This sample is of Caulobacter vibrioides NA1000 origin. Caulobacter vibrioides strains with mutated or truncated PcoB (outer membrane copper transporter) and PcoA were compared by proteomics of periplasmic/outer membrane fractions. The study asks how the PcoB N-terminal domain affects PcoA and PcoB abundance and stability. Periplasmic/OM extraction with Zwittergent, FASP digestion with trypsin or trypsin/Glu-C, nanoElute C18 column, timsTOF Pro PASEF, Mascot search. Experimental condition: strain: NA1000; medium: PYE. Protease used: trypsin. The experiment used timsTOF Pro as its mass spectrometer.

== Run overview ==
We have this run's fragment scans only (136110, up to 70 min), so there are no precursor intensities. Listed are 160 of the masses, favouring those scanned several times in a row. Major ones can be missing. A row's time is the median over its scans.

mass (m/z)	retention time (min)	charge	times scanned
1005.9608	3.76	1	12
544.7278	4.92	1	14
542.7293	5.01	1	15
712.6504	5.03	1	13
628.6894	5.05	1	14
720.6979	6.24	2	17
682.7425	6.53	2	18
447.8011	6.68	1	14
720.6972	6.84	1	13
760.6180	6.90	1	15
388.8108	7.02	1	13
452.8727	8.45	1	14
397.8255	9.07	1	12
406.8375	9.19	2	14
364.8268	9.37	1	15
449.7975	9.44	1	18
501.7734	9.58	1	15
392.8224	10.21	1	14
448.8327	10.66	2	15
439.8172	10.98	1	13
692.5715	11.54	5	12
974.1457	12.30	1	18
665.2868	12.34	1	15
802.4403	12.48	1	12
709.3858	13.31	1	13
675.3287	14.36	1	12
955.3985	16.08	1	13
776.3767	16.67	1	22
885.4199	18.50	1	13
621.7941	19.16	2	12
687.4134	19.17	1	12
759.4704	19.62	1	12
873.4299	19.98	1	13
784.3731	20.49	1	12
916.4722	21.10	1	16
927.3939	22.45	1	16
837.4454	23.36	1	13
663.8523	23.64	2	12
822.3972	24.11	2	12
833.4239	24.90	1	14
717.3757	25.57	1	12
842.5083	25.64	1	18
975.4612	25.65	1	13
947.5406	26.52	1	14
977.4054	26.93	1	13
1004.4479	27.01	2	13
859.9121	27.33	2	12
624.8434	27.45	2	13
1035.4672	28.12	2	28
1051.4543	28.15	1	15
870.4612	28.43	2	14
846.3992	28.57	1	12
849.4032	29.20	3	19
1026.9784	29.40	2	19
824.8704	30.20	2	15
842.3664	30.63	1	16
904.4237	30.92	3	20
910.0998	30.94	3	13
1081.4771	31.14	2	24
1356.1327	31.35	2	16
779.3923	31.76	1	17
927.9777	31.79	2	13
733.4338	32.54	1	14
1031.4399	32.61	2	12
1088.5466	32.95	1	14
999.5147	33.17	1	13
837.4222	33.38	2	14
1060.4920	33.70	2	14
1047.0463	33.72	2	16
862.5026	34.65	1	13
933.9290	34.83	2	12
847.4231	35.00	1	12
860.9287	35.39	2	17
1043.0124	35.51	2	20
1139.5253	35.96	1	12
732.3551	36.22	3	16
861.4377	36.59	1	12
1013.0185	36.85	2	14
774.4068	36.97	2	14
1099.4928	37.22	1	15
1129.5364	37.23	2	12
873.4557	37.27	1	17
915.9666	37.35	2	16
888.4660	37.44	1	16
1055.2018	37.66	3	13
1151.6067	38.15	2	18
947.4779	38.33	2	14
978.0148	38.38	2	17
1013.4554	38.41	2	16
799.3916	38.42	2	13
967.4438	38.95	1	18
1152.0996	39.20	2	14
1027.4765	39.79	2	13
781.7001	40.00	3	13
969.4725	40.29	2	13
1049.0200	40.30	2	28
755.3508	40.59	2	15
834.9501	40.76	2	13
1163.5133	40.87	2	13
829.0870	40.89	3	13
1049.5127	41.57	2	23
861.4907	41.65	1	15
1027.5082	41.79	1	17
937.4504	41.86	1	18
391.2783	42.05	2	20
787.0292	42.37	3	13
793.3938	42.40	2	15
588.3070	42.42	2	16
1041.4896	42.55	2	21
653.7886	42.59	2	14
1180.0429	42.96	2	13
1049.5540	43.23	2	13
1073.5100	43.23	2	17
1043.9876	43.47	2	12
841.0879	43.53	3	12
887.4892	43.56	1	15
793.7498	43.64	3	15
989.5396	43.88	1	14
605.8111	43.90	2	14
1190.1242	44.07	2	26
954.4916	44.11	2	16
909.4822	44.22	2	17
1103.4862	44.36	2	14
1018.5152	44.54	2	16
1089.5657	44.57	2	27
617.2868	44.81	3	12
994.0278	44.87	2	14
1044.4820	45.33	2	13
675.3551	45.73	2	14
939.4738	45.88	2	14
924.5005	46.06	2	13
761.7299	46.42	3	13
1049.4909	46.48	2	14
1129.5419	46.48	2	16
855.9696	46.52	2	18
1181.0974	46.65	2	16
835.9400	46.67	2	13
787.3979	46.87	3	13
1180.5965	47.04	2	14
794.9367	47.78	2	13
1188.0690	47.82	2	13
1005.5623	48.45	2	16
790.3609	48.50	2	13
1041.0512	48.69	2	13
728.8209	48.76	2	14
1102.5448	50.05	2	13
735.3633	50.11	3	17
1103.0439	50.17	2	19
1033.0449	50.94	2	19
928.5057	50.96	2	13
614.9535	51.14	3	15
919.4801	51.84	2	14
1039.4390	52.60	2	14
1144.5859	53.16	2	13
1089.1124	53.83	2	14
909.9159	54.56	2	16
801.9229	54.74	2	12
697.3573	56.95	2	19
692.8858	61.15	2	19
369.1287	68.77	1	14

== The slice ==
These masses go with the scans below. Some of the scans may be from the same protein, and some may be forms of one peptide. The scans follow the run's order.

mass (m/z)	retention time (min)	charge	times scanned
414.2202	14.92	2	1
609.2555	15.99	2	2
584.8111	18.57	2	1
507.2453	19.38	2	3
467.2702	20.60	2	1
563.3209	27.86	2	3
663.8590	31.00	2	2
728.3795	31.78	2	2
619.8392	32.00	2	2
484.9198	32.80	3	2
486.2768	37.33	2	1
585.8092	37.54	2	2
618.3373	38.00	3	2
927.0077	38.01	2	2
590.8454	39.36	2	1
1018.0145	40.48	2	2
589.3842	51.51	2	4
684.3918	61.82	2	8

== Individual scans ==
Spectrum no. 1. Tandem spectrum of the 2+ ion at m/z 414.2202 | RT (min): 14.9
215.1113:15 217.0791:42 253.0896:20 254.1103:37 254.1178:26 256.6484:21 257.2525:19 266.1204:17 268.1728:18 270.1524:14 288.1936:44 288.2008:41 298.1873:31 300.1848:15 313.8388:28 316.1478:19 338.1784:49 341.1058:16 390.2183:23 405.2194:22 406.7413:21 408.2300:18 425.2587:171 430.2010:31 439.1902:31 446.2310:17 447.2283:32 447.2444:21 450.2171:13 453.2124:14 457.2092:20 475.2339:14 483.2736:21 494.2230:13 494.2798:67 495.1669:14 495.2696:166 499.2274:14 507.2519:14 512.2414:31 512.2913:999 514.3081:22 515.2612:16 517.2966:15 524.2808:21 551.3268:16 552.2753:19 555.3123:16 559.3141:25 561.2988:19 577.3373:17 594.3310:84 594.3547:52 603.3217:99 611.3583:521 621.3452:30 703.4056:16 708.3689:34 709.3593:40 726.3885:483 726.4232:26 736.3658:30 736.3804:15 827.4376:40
Peak labels: {"288.2008": "y2", "425.2587": "y3", "512.2913": "y4", "256.6484": "y4^2", "611.3583": "y5", "726.3885": "y6", "217.0791": "b2", "316.1478": "b3", "408.2300": "y3-17", "494.2798": "y4-18", "594.3310": "y5-17", "708.3689": "y6-18", "709.3593": "y6-17", "338.1784": "internal SHL", "439.1902": "internal DVSH"}
Best hit: TDVSHLR (prob. 0.99)
Source protein: TetR-family transcriptional regulator (CCNA_02161, A0A0H3C9Q1)

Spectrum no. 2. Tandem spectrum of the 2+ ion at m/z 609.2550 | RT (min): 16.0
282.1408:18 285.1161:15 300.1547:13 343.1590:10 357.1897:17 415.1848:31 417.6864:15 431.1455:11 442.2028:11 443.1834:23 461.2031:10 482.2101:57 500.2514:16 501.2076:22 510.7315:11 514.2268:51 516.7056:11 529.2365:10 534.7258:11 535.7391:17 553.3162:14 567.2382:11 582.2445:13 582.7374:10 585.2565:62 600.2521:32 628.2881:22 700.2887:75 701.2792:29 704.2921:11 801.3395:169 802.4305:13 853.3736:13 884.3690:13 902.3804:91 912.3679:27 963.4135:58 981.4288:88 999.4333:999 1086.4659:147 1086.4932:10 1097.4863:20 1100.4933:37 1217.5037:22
Peak labels: {"285.1161": "y2", "443.1834": "y4", "514.2268": "y5", "585.2565": "y6", "700.2887": "y7", "801.3395": "y8", "902.3804": "y9", "999.4333": "y10", "1086.4659": "y11", "704.2921": "b7", "535.7391": "b11^2", "884.3690": "y9-18", "981.4288": "y10-18", "534.7258": "y11-18^2", "600.2521": "precursor-18^2", "1217.5037": "precursor", "300.1547": "internal PTT"}
Best hit: MSPTTDAAASHE (prob. 0.99)
Source protein: TetR-family transcriptional regulator (CCNA_02161, A0A0H3C9Q1)

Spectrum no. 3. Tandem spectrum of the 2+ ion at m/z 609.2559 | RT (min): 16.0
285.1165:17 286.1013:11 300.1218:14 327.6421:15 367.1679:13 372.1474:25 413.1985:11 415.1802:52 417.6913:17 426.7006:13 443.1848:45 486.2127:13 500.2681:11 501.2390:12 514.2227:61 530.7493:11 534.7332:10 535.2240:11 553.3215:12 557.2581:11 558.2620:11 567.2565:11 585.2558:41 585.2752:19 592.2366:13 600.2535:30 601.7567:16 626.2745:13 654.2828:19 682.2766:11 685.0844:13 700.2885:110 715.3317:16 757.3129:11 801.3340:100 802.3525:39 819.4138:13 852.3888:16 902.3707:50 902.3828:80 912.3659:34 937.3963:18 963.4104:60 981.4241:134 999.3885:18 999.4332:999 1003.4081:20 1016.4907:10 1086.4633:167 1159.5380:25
Same precursor as scan 2 and at about the same time. Recurring here: that scan's y4, y5, y6, y7, y8, y9, y10 and y11.
Peak labels: {"285.1165": "y2", "372.1474": "y3", "443.1848": "y4", "514.2227": "y5", "585.2558": "y6", "700.2885": "y7", "801.3340": "y8", "902.3828": "y9", "999.4332": "y10", "1086.4633": "y11", "567.2565": "y6-18", "682.2766": "y7-18", "981.4241": "y10-18", "534.7332": "y11-18^2", "757.3129": "b8-18", "600.2535": "precursor-18^2", "367.1679": "internal AASH", "415.1802": "internal PTTD", "486.2127": "internal PTTDA"}
Best hit: MSPTTDAAASHE (prob. 0.99)
Source protein: TetR-family transcriptional regulator (CCNA_02161, A0A0H3C9Q1)

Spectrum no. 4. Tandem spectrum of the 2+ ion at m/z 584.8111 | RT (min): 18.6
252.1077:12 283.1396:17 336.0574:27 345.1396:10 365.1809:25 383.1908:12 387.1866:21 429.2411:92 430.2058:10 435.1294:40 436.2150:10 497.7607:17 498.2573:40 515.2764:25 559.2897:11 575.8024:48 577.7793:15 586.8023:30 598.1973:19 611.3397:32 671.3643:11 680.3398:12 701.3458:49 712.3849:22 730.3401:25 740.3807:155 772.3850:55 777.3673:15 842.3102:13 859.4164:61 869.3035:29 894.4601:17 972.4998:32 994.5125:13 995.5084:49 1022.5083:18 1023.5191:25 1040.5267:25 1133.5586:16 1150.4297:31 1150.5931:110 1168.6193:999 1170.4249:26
Peak labels: {"429.2411": "y4", "671.3643": "y6", "498.2573": "b4", "611.3397": "b5", "740.3807": "b6", "894.4601": "b8", "1022.5083": "b9", "994.5125": "y9-18", "995.5084": "y9-17", "497.7607": "y9-18^2", "712.3849": "a6", "575.8024": "precursor-18^2", "1168.6193": "precursor", "283.1396": "internal PGQ"}
Best hit: RGFHLEPGQK (prob. 0.98)
Source protein: Orotate phosphoribosyltransferase (pyrE, B8H621)

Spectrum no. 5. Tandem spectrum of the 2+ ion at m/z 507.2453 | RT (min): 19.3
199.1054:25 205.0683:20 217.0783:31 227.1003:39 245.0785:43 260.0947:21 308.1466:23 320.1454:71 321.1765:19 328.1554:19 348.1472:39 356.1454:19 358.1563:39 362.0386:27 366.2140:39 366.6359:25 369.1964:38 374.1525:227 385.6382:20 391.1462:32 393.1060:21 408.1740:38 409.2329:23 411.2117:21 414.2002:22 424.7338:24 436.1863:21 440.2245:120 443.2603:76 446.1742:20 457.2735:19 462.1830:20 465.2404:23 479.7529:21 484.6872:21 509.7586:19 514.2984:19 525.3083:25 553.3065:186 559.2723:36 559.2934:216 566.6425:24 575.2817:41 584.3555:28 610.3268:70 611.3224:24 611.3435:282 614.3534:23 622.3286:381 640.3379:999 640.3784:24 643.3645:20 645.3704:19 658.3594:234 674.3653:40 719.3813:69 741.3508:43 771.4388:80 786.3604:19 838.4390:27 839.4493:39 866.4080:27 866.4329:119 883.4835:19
Peak labels: {"374.1525": "y3", "786.3604": "y7", "440.2245": "b4", "553.3065": "b5", "640.3379": "b6", "369.1964": "b7^2", "866.4329": "b8", "356.1454": "y3-18", "622.3286": "b6-18", "719.3813": "b7-18", "525.3083": "a5", "838.4390": "a8", "199.1054": "internal PE-28", "227.1003": "internal PE"}
Best hit: ARPDLSPEE (prob. 0.99)
Source protein: TetR-family transcriptional regulator (CCNA_02161, A0A0H3C9Q1)

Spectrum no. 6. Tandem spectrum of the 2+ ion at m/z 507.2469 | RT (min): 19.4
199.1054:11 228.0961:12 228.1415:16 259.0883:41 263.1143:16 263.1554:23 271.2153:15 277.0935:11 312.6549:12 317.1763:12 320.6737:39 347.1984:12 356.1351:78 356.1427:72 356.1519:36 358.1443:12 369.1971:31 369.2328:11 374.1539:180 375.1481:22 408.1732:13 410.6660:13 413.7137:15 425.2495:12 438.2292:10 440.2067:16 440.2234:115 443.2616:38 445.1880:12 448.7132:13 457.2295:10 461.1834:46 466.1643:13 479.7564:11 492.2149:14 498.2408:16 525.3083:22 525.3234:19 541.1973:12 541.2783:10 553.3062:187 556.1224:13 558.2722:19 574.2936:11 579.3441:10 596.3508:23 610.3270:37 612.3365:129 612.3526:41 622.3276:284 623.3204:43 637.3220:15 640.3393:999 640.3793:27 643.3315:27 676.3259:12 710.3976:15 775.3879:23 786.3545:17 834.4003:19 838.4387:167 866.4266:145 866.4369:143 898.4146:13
Same precursor as scan 5 and at about the same time. Shared peaks include scan 5's b4, b5, b6, b7^2, b8, y3 and y7.
Peak labels: {"374.1539": "y3", "461.1834": "y4", "786.3545": "y7", "228.1415": "b2", "440.2234": "b4", "553.3062": "b5", "640.3393": "b6", "320.6737": "b6^2", "369.1971": "b7^2", "866.4369": "b8", "259.0883": "y2-18", "356.1427": "y3-18", "622.3276": "b6-18", "623.3204": "b6-17", "525.3083": "a5", "838.4387": "a8", "498.2408": "precursor-18^2"}
Best hit: ARPDLSPEE (prob. 0.99)
Source protein: TetR-family transcriptional regulator (CCNA_02161, A0A0H3C9Q1)

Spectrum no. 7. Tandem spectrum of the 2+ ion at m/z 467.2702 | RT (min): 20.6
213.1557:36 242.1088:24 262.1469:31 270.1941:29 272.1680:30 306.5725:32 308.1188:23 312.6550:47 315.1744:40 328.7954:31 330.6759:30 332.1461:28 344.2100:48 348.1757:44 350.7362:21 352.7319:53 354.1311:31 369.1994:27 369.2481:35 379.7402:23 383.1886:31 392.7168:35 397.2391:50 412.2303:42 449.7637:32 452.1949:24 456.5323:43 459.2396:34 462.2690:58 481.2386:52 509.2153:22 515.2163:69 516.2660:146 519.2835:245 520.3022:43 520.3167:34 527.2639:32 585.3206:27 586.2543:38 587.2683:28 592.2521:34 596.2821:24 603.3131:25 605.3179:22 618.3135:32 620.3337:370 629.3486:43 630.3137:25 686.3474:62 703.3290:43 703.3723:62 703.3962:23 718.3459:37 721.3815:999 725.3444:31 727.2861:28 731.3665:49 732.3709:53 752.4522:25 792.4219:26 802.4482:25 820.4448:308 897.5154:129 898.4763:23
Peak labels: {"262.1469": "y2", "462.2690": "y4", "519.2835": "y5", "620.3337": "y6", "721.3815": "y7", "820.4448": "y8", "213.1557": "b2", "603.3131": "y6-17", "703.3723": "y7-18", "802.4482": "y8-18", "397.2391": "b4-18"}
Best hit: IVTTGLSSR (prob. 0.99)
Source protein: Orotate phosphoribosyltransferase (pyrE, B8H621)

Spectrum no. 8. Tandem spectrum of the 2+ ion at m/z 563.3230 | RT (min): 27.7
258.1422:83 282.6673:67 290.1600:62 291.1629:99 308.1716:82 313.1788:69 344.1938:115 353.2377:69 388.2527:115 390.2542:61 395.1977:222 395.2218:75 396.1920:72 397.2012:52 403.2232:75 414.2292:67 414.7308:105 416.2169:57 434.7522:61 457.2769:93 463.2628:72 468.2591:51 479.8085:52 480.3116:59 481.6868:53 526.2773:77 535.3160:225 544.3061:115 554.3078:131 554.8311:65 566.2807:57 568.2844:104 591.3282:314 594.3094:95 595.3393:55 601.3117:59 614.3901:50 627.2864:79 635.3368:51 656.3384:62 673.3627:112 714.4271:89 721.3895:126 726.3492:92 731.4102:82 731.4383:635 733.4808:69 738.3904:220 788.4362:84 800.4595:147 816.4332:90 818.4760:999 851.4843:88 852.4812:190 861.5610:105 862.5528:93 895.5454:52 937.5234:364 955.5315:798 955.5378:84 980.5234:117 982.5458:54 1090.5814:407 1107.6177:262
Peak labels: {"388.2527": "y3", "535.3160": "y4", "731.4383": "y6", "818.4760": "y7", "955.5378": "y8", "308.1716": "b3", "395.1977": "b4", "591.3282": "b6", "738.3904": "b7", "851.4843": "b8", "258.1422": "y2-17", "714.4271": "y6-17", "800.4595": "y7-18", "937.5234": "y8-18", "290.1600": "b3-18", "344.1938": "internal PVF", "457.2769": "internal PVFL"}
Best hit: GLHSPVFLQK (prob. 0.99)
Source protein: Orotate phosphoribosyltransferase (pyrE, B8H621)

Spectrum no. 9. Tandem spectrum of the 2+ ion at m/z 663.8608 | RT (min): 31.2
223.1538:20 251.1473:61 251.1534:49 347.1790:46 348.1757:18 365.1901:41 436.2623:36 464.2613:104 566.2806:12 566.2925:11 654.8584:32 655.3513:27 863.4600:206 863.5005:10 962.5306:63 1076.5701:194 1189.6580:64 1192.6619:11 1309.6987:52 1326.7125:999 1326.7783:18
Peak labels: {"566.2925": "y4", "863.4600": "y7", "962.5306": "y8", "1076.5701": "y9", "1189.6580": "y10", "251.1473": "b2", "365.1901": "b3", "464.2613": "b4", "347.1790": "b3-18", "223.1538": "a2", "436.2623": "a4", "654.8584": "precursor-18^2", "655.3513": "precursor-17^2", "1326.7125": "precursor"}
Best hit: HLNVPSIYVER (prob. 0.99)
Source protein: Orotate phosphoribosyltransferase (pyrE, B8H621)

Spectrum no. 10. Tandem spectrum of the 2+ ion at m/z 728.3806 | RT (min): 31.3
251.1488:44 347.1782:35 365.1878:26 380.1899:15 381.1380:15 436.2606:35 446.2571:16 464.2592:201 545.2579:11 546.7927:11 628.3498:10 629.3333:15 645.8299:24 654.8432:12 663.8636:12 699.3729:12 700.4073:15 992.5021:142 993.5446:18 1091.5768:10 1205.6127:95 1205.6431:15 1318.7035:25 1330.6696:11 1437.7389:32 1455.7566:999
Against scan 9, the neutral mass is about 129.04 Da heavier. The peaks in common include that scan's b2, b3 and b4. Moved by the same mass: scan 9's y7 to 992.5021 (y8 here), y8 to 1091.5768 (y9 here), y9 to 1205.6127 (y10 here), y10 to 1318.7035 (y11 here).
Peak labels: {"992.5021": "y8", "1091.5768": "y9", "1205.6127": "y10", "1318.7035": "y11", "251.1488": "b2", "365.1878": "b3", "464.2592": "b4", "347.1782": "b3-18", "446.2571": "b4-18", "1455.7566": "precursor"}
Best hit: HLNVPSIYVERE (prob. 0.90)
Source protein: Orotate phosphoribosyltransferase (pyrE, B8H621)

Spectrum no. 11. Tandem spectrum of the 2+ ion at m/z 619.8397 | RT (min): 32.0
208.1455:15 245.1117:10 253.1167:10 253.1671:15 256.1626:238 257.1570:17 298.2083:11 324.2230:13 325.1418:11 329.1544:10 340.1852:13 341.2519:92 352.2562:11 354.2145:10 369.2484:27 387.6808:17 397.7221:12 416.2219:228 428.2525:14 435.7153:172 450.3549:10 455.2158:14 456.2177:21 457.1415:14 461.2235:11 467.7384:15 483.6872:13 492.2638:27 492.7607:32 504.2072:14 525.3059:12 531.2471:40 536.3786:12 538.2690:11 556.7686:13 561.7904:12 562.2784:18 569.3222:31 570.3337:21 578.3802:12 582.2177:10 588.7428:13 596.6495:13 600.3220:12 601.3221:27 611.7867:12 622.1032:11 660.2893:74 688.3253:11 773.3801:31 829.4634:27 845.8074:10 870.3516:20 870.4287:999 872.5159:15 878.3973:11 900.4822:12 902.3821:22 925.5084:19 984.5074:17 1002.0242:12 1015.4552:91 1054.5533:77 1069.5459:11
Peak labels: {"416.2219": "y4", "531.2471": "y5", "660.2893": "y6", "773.3801": "y7", "870.4287": "y8", "435.7153": "y8^2", "492.2638": "y9^2", "1054.5533": "y10", "256.1626": "b3", "369.2484": "b4", "341.2519": "a4", "340.1852": "internal PIE", "492.7607": "y9^2 13C"}
Best hit: LAAIPIEDPGSR (prob. 0.99)
Source protein: Orotate phosphoribosyltransferase (pyrE, B8H621)

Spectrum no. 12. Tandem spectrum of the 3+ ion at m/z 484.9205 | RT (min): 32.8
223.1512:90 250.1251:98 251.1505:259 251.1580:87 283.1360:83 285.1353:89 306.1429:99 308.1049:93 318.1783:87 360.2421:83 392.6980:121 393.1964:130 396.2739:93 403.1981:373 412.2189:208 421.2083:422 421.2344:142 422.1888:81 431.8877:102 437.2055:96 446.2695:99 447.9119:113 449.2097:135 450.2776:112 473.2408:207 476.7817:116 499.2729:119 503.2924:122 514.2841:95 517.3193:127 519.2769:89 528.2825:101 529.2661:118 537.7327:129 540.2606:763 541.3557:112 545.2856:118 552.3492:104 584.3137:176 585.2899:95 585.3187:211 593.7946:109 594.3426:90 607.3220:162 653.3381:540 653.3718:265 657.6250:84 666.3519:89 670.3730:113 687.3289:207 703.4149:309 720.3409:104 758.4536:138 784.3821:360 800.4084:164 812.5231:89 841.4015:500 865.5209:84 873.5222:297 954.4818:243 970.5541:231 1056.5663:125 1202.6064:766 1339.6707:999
Peak labels: {"403.1981": "y3", "540.2606": "y4", "653.3381": "y5", "784.3821": "y6", "392.6980": "y6^2", "841.4015": "y7", "421.2083": "y7^2", "954.4818": "y8", "528.2825": "y9^2", "1202.6064": "y10", "1339.6707": "y11", "251.1505": "b2", "499.2729": "b4", "800.4084": "b7", "519.2769": "y9-18^2", "594.3426": "b5-18", "223.1512": "a2", "285.1353": "internal HF"}
Best hit: LHFTLGMLHNNR (prob. 0.99)
Source protein: TetR-family transcriptional regulator (CCNA_02161, A0A0H3C9Q1)

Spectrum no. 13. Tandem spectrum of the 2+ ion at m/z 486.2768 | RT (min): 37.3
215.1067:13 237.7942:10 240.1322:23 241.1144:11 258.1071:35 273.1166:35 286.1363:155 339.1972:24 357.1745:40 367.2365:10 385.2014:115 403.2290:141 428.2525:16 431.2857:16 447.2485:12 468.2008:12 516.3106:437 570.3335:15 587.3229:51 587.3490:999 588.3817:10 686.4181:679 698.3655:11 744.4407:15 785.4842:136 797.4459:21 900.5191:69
Peak labels: {"403.2290": "y3", "516.3106": "y4", "587.3490": "y5", "686.4181": "y6", "785.4842": "y7", "900.5191": "y8", "286.1363": "b3", "385.2014": "b4", "797.4459": "b8", "273.1166": "y2-17", "570.3335": "y5-17"}
Best hit: ADVVALLDR (prob. 0.99)
Source protein: TetR-family transcriptional regulator (CCNA_02161, A0A0H3C9Q1)

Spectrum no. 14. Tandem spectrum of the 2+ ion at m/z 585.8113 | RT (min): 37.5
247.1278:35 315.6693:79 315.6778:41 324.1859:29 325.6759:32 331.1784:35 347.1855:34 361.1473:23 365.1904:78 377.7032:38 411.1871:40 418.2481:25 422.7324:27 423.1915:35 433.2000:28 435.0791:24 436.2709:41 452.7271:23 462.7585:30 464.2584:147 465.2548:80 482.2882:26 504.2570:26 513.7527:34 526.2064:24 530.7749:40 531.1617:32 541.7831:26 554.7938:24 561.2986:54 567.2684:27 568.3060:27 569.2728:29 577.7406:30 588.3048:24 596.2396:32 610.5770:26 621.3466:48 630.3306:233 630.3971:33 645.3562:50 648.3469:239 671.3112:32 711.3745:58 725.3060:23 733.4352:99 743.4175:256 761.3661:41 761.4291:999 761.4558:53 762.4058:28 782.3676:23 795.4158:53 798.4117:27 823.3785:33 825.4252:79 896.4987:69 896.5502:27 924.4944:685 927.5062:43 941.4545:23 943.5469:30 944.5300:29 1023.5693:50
Peak labels: {"247.1278": "y2", "365.1904": "b3", "464.2584": "b4", "648.3469": "b6", "761.4291": "b7", "924.4944": "b8", "462.7585": "b8^2", "1023.5693": "b9", "347.1855": "b3-18", "630.3306": "b6-18", "315.6693": "b6-18^2", "743.4175": "b7-18", "733.4352": "a7", "896.4987": "a8"}
Best hit: HLNVPSIYVE (prob. 0.99)
Source protein: Orotate phosphoribosyltransferase (pyrE, B8H621)

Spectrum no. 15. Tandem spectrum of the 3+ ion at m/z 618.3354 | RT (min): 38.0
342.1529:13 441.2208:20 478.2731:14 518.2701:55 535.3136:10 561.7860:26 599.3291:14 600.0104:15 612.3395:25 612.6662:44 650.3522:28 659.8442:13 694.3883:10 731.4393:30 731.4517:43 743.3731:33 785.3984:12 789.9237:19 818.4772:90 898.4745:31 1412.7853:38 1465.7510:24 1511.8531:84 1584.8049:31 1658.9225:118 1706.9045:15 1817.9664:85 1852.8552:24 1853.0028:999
Relative to scan 8, this peptide measures about 727.35 Da heavier. The peaks in common include scan 8's y4, y6 and y7. Shifted by that mass: that scan's b7 to 1465.7510 (b14 here).
Peak labels: {"535.3136": "y4", "731.4393": "y6", "818.4772": "y7", "478.2731": "y8^2", "650.3522": "y12^2", "1412.7853": "y13", "1511.8531": "y14", "1658.9225": "y15", "599.3291": "y16^3", "342.1529": "b3", "441.2208": "b4", "785.3984": "b8", "898.4745": "b9", "518.2701": "b10^2", "561.7860": "b11^2", "659.8442": "b13^2", "1465.7510": "b14", "789.9237": "b15^2", "1706.9045": "b16", "612.3395": "precursor-18^3", "612.6662": "precursor-17^3", "1853.0028": "precursor"}
Best hit: GHFVLSSGLHSPVFLQK (prob. 0.99)
Source protein: Orotate phosphoribosyltransferase (pyrE, B8H621)

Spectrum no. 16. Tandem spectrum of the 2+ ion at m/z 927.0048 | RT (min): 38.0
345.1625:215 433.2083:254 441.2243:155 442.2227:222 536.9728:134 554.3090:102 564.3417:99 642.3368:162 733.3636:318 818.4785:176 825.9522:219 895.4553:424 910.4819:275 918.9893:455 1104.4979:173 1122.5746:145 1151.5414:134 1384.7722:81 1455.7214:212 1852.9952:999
Peak labels: {"818.4785": "y7", "441.2243": "b4", "554.3090": "b5", "1122.5746": "b11", "1852.9952": "precursor"}
Best hit: GHFVLSSGLHSPVFLQK (prob. 0.90)
Source protein: Orotate phosphoribosyltransferase (pyrE, B8H621)

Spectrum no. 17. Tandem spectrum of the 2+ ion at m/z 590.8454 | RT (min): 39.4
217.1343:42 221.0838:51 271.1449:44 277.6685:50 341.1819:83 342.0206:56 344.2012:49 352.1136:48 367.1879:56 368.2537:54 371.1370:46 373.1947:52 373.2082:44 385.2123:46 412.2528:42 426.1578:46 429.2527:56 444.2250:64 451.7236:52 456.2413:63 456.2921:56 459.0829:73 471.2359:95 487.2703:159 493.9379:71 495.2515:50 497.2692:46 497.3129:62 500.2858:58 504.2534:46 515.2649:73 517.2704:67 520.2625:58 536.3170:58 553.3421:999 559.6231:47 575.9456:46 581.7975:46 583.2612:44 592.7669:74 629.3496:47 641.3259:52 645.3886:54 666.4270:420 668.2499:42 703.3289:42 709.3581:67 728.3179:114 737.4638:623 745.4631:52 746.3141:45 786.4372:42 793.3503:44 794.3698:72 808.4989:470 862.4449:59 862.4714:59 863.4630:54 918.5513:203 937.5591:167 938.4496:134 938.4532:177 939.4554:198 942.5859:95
Peak labels: {"456.2921": "y4", "553.3421": "y5", "666.4270": "y6", "737.4638": "y7", "808.4989": "y8", "373.1947": "b3", "444.2250": "b4", "515.2649": "b5", "536.3170": "y5-17", "217.1343": "a2", "487.2703": "a5"}
Best hit: MIQAALPPALR (prob. 0.99)
Source protein: DUF2975 domain-containing protein (CCNA_03390, A0A0H3CD54)

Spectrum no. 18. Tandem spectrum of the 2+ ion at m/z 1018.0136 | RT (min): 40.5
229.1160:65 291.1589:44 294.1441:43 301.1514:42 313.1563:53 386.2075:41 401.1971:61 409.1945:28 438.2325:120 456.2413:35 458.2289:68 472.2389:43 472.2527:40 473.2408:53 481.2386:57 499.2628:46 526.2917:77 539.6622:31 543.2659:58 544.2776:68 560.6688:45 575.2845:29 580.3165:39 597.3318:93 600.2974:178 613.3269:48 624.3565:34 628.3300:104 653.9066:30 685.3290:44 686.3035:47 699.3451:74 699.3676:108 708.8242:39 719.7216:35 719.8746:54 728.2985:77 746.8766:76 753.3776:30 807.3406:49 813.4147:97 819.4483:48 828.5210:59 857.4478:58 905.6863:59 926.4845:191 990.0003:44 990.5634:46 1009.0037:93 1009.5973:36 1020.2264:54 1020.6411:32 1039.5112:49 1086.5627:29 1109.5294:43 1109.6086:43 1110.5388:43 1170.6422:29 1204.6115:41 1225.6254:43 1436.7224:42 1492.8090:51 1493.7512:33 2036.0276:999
Peak labels: {"291.1589": "y3", "438.2325": "y4", "575.2845": "y5", "1109.5294": "y10", "746.8766": "y14^2", "229.1160": "b2", "401.1971": "b4", "472.2389": "b5", "543.2659": "b6", "600.2974": "b7", "699.3676": "b8", "813.4147": "b9", "926.4845": "b10", "1204.6115": "y11-18", "1009.0037": "precursor-18^2", "301.1514": "internal SVN", "1110.5388": "y10 13C"}
Best hit: DITAAAGVNLASVNYHFGSK (prob. 0.99)
Source protein: TetR-family transcriptional regulator (CCNA_02161, A0A0H3C9Q1)

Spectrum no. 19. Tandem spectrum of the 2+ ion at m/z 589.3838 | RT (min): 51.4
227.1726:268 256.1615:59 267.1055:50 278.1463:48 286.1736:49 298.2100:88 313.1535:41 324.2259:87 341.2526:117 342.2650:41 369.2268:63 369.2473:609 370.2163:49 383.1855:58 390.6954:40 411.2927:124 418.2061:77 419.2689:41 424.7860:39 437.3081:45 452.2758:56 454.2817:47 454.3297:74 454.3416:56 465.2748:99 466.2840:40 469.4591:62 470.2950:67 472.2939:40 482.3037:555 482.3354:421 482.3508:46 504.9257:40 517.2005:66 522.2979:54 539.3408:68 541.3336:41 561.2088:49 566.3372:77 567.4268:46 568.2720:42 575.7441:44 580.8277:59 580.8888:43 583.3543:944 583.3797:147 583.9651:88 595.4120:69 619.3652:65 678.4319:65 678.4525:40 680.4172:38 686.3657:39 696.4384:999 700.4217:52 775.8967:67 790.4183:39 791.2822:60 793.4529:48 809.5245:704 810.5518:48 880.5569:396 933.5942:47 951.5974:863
Peak labels: {"482.3037": "y4", "583.3543": "y5", "696.4384": "y6", "809.5245": "y7", "880.5569": "y8", "951.5974": "y9", "227.1726": "b2", "298.2100": "b3", "369.2473": "b4", "482.3354": "b5", "595.4120": "b6", "465.2748": "y4-17", "566.3372": "y5-17", "678.4319": "y6-18", "933.5942": "y9-18", "678.4525": "b7-18", "341.2526": "a4"}
Best hit: ILAALLTPPLR (prob. 0.99)
Source protein: TetR-family transcriptional regulator (CCNA_02161, A0A0H3C9Q1)

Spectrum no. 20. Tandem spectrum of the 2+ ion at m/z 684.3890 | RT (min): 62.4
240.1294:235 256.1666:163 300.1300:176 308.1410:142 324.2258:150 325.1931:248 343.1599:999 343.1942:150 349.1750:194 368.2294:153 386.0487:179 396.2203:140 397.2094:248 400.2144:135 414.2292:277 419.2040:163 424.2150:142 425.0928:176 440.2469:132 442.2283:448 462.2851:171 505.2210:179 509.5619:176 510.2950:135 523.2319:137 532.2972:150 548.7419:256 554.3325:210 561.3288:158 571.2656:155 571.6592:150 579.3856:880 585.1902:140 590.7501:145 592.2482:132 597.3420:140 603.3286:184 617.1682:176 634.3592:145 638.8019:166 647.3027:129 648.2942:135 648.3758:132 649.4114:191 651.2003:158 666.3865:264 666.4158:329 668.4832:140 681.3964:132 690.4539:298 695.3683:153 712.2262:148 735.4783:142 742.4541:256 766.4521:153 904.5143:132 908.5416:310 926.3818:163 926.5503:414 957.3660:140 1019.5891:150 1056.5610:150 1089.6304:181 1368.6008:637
Peak labels: {"532.2972": "y5", "603.3286": "y6", "926.5503": "y9", "343.1599": "b4", "442.2283": "b5", "908.5416": "y9-18", "424.2150": "b5-18", "634.3592": "b7-18", "1089.6304": "b12-18", "256.1666": "internal VGV", "324.2258": "internal PLI", "343.1942": "internal ALAS", "579.3856": "internal PLIALA"}
Best hit: ADVGVPLIALASLE (prob. 0.85)
Source protein: Orotate phosphoribosyltransferase (pyrE, B8H621)

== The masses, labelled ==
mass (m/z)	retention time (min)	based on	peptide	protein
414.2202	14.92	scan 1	TDVSHLR	TetR-family transcriptional regulator (A0A0H3C9Q1)
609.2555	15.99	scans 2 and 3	MSPTTDAAASHE	TetR-family transcriptional regulator (A0A0H3C9Q1)
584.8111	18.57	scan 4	RGFHLEPGQK	pyrE
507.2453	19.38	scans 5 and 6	ARPDLSPEE	TetR-family transcriptional regulator (A0A0H3C9Q1)
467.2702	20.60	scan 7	IVTTGLSSR	pyrE
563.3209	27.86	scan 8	GLHSPVFLQK	pyrE
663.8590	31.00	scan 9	HLNVPSIYVER	pyrE
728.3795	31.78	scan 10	HLNVPSIYVERE	pyrE
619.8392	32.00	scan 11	LAAIPIEDPGSR	pyrE
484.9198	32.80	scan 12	LHFTLGMLHNNR	TetR-family transcriptional regulator (A0A0H3C9Q1)
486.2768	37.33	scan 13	ADVVALLDR	TetR-family transcriptional regulator (A0A0H3C9Q1)
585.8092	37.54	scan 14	HLNVPSIYVE	pyrE
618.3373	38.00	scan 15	GHFVLSSGLHSPVFLQK	pyrE
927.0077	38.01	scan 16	GHFVLSSGLHSPVFLQK	pyrE
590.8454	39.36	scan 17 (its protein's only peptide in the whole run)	MIQAALPPALR	DUF2975 domain-containing protein (A0A0H3CD54) (rests on one peptide)
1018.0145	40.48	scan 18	DITAAAGVNLASVNYHFGSK	TetR-family transcriptional regulator (A0A0H3C9Q1)
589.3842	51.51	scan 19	ILAALLTPPLR	TetR-family transcriptional regulator (A0A0H3C9Q1)
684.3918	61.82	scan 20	ADVGVPLIALASLE	pyrE

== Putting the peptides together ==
- Scans 1, 2, 3, 5, 6, 12, 13, 18 and 19: 7 peptides of TetR-family transcriptional regulator (CCNA_02161, A0A0H3C9Q1). These scans cover residues 1-12, 46-65, 104-114, 146-152, 161-169, 174-185 and 203-211 of its 222 residues.
- Scans 4, 7, 8, 9, 10, 11, 14, 15, 16 and 20: 9 peptides of Orotate phosphoribosyltransferase (pyrE, B8H621). These scans cover residues 19-35, 83-94, 102-111, 118-126, 153-166 and 179-190 of its 194 residues.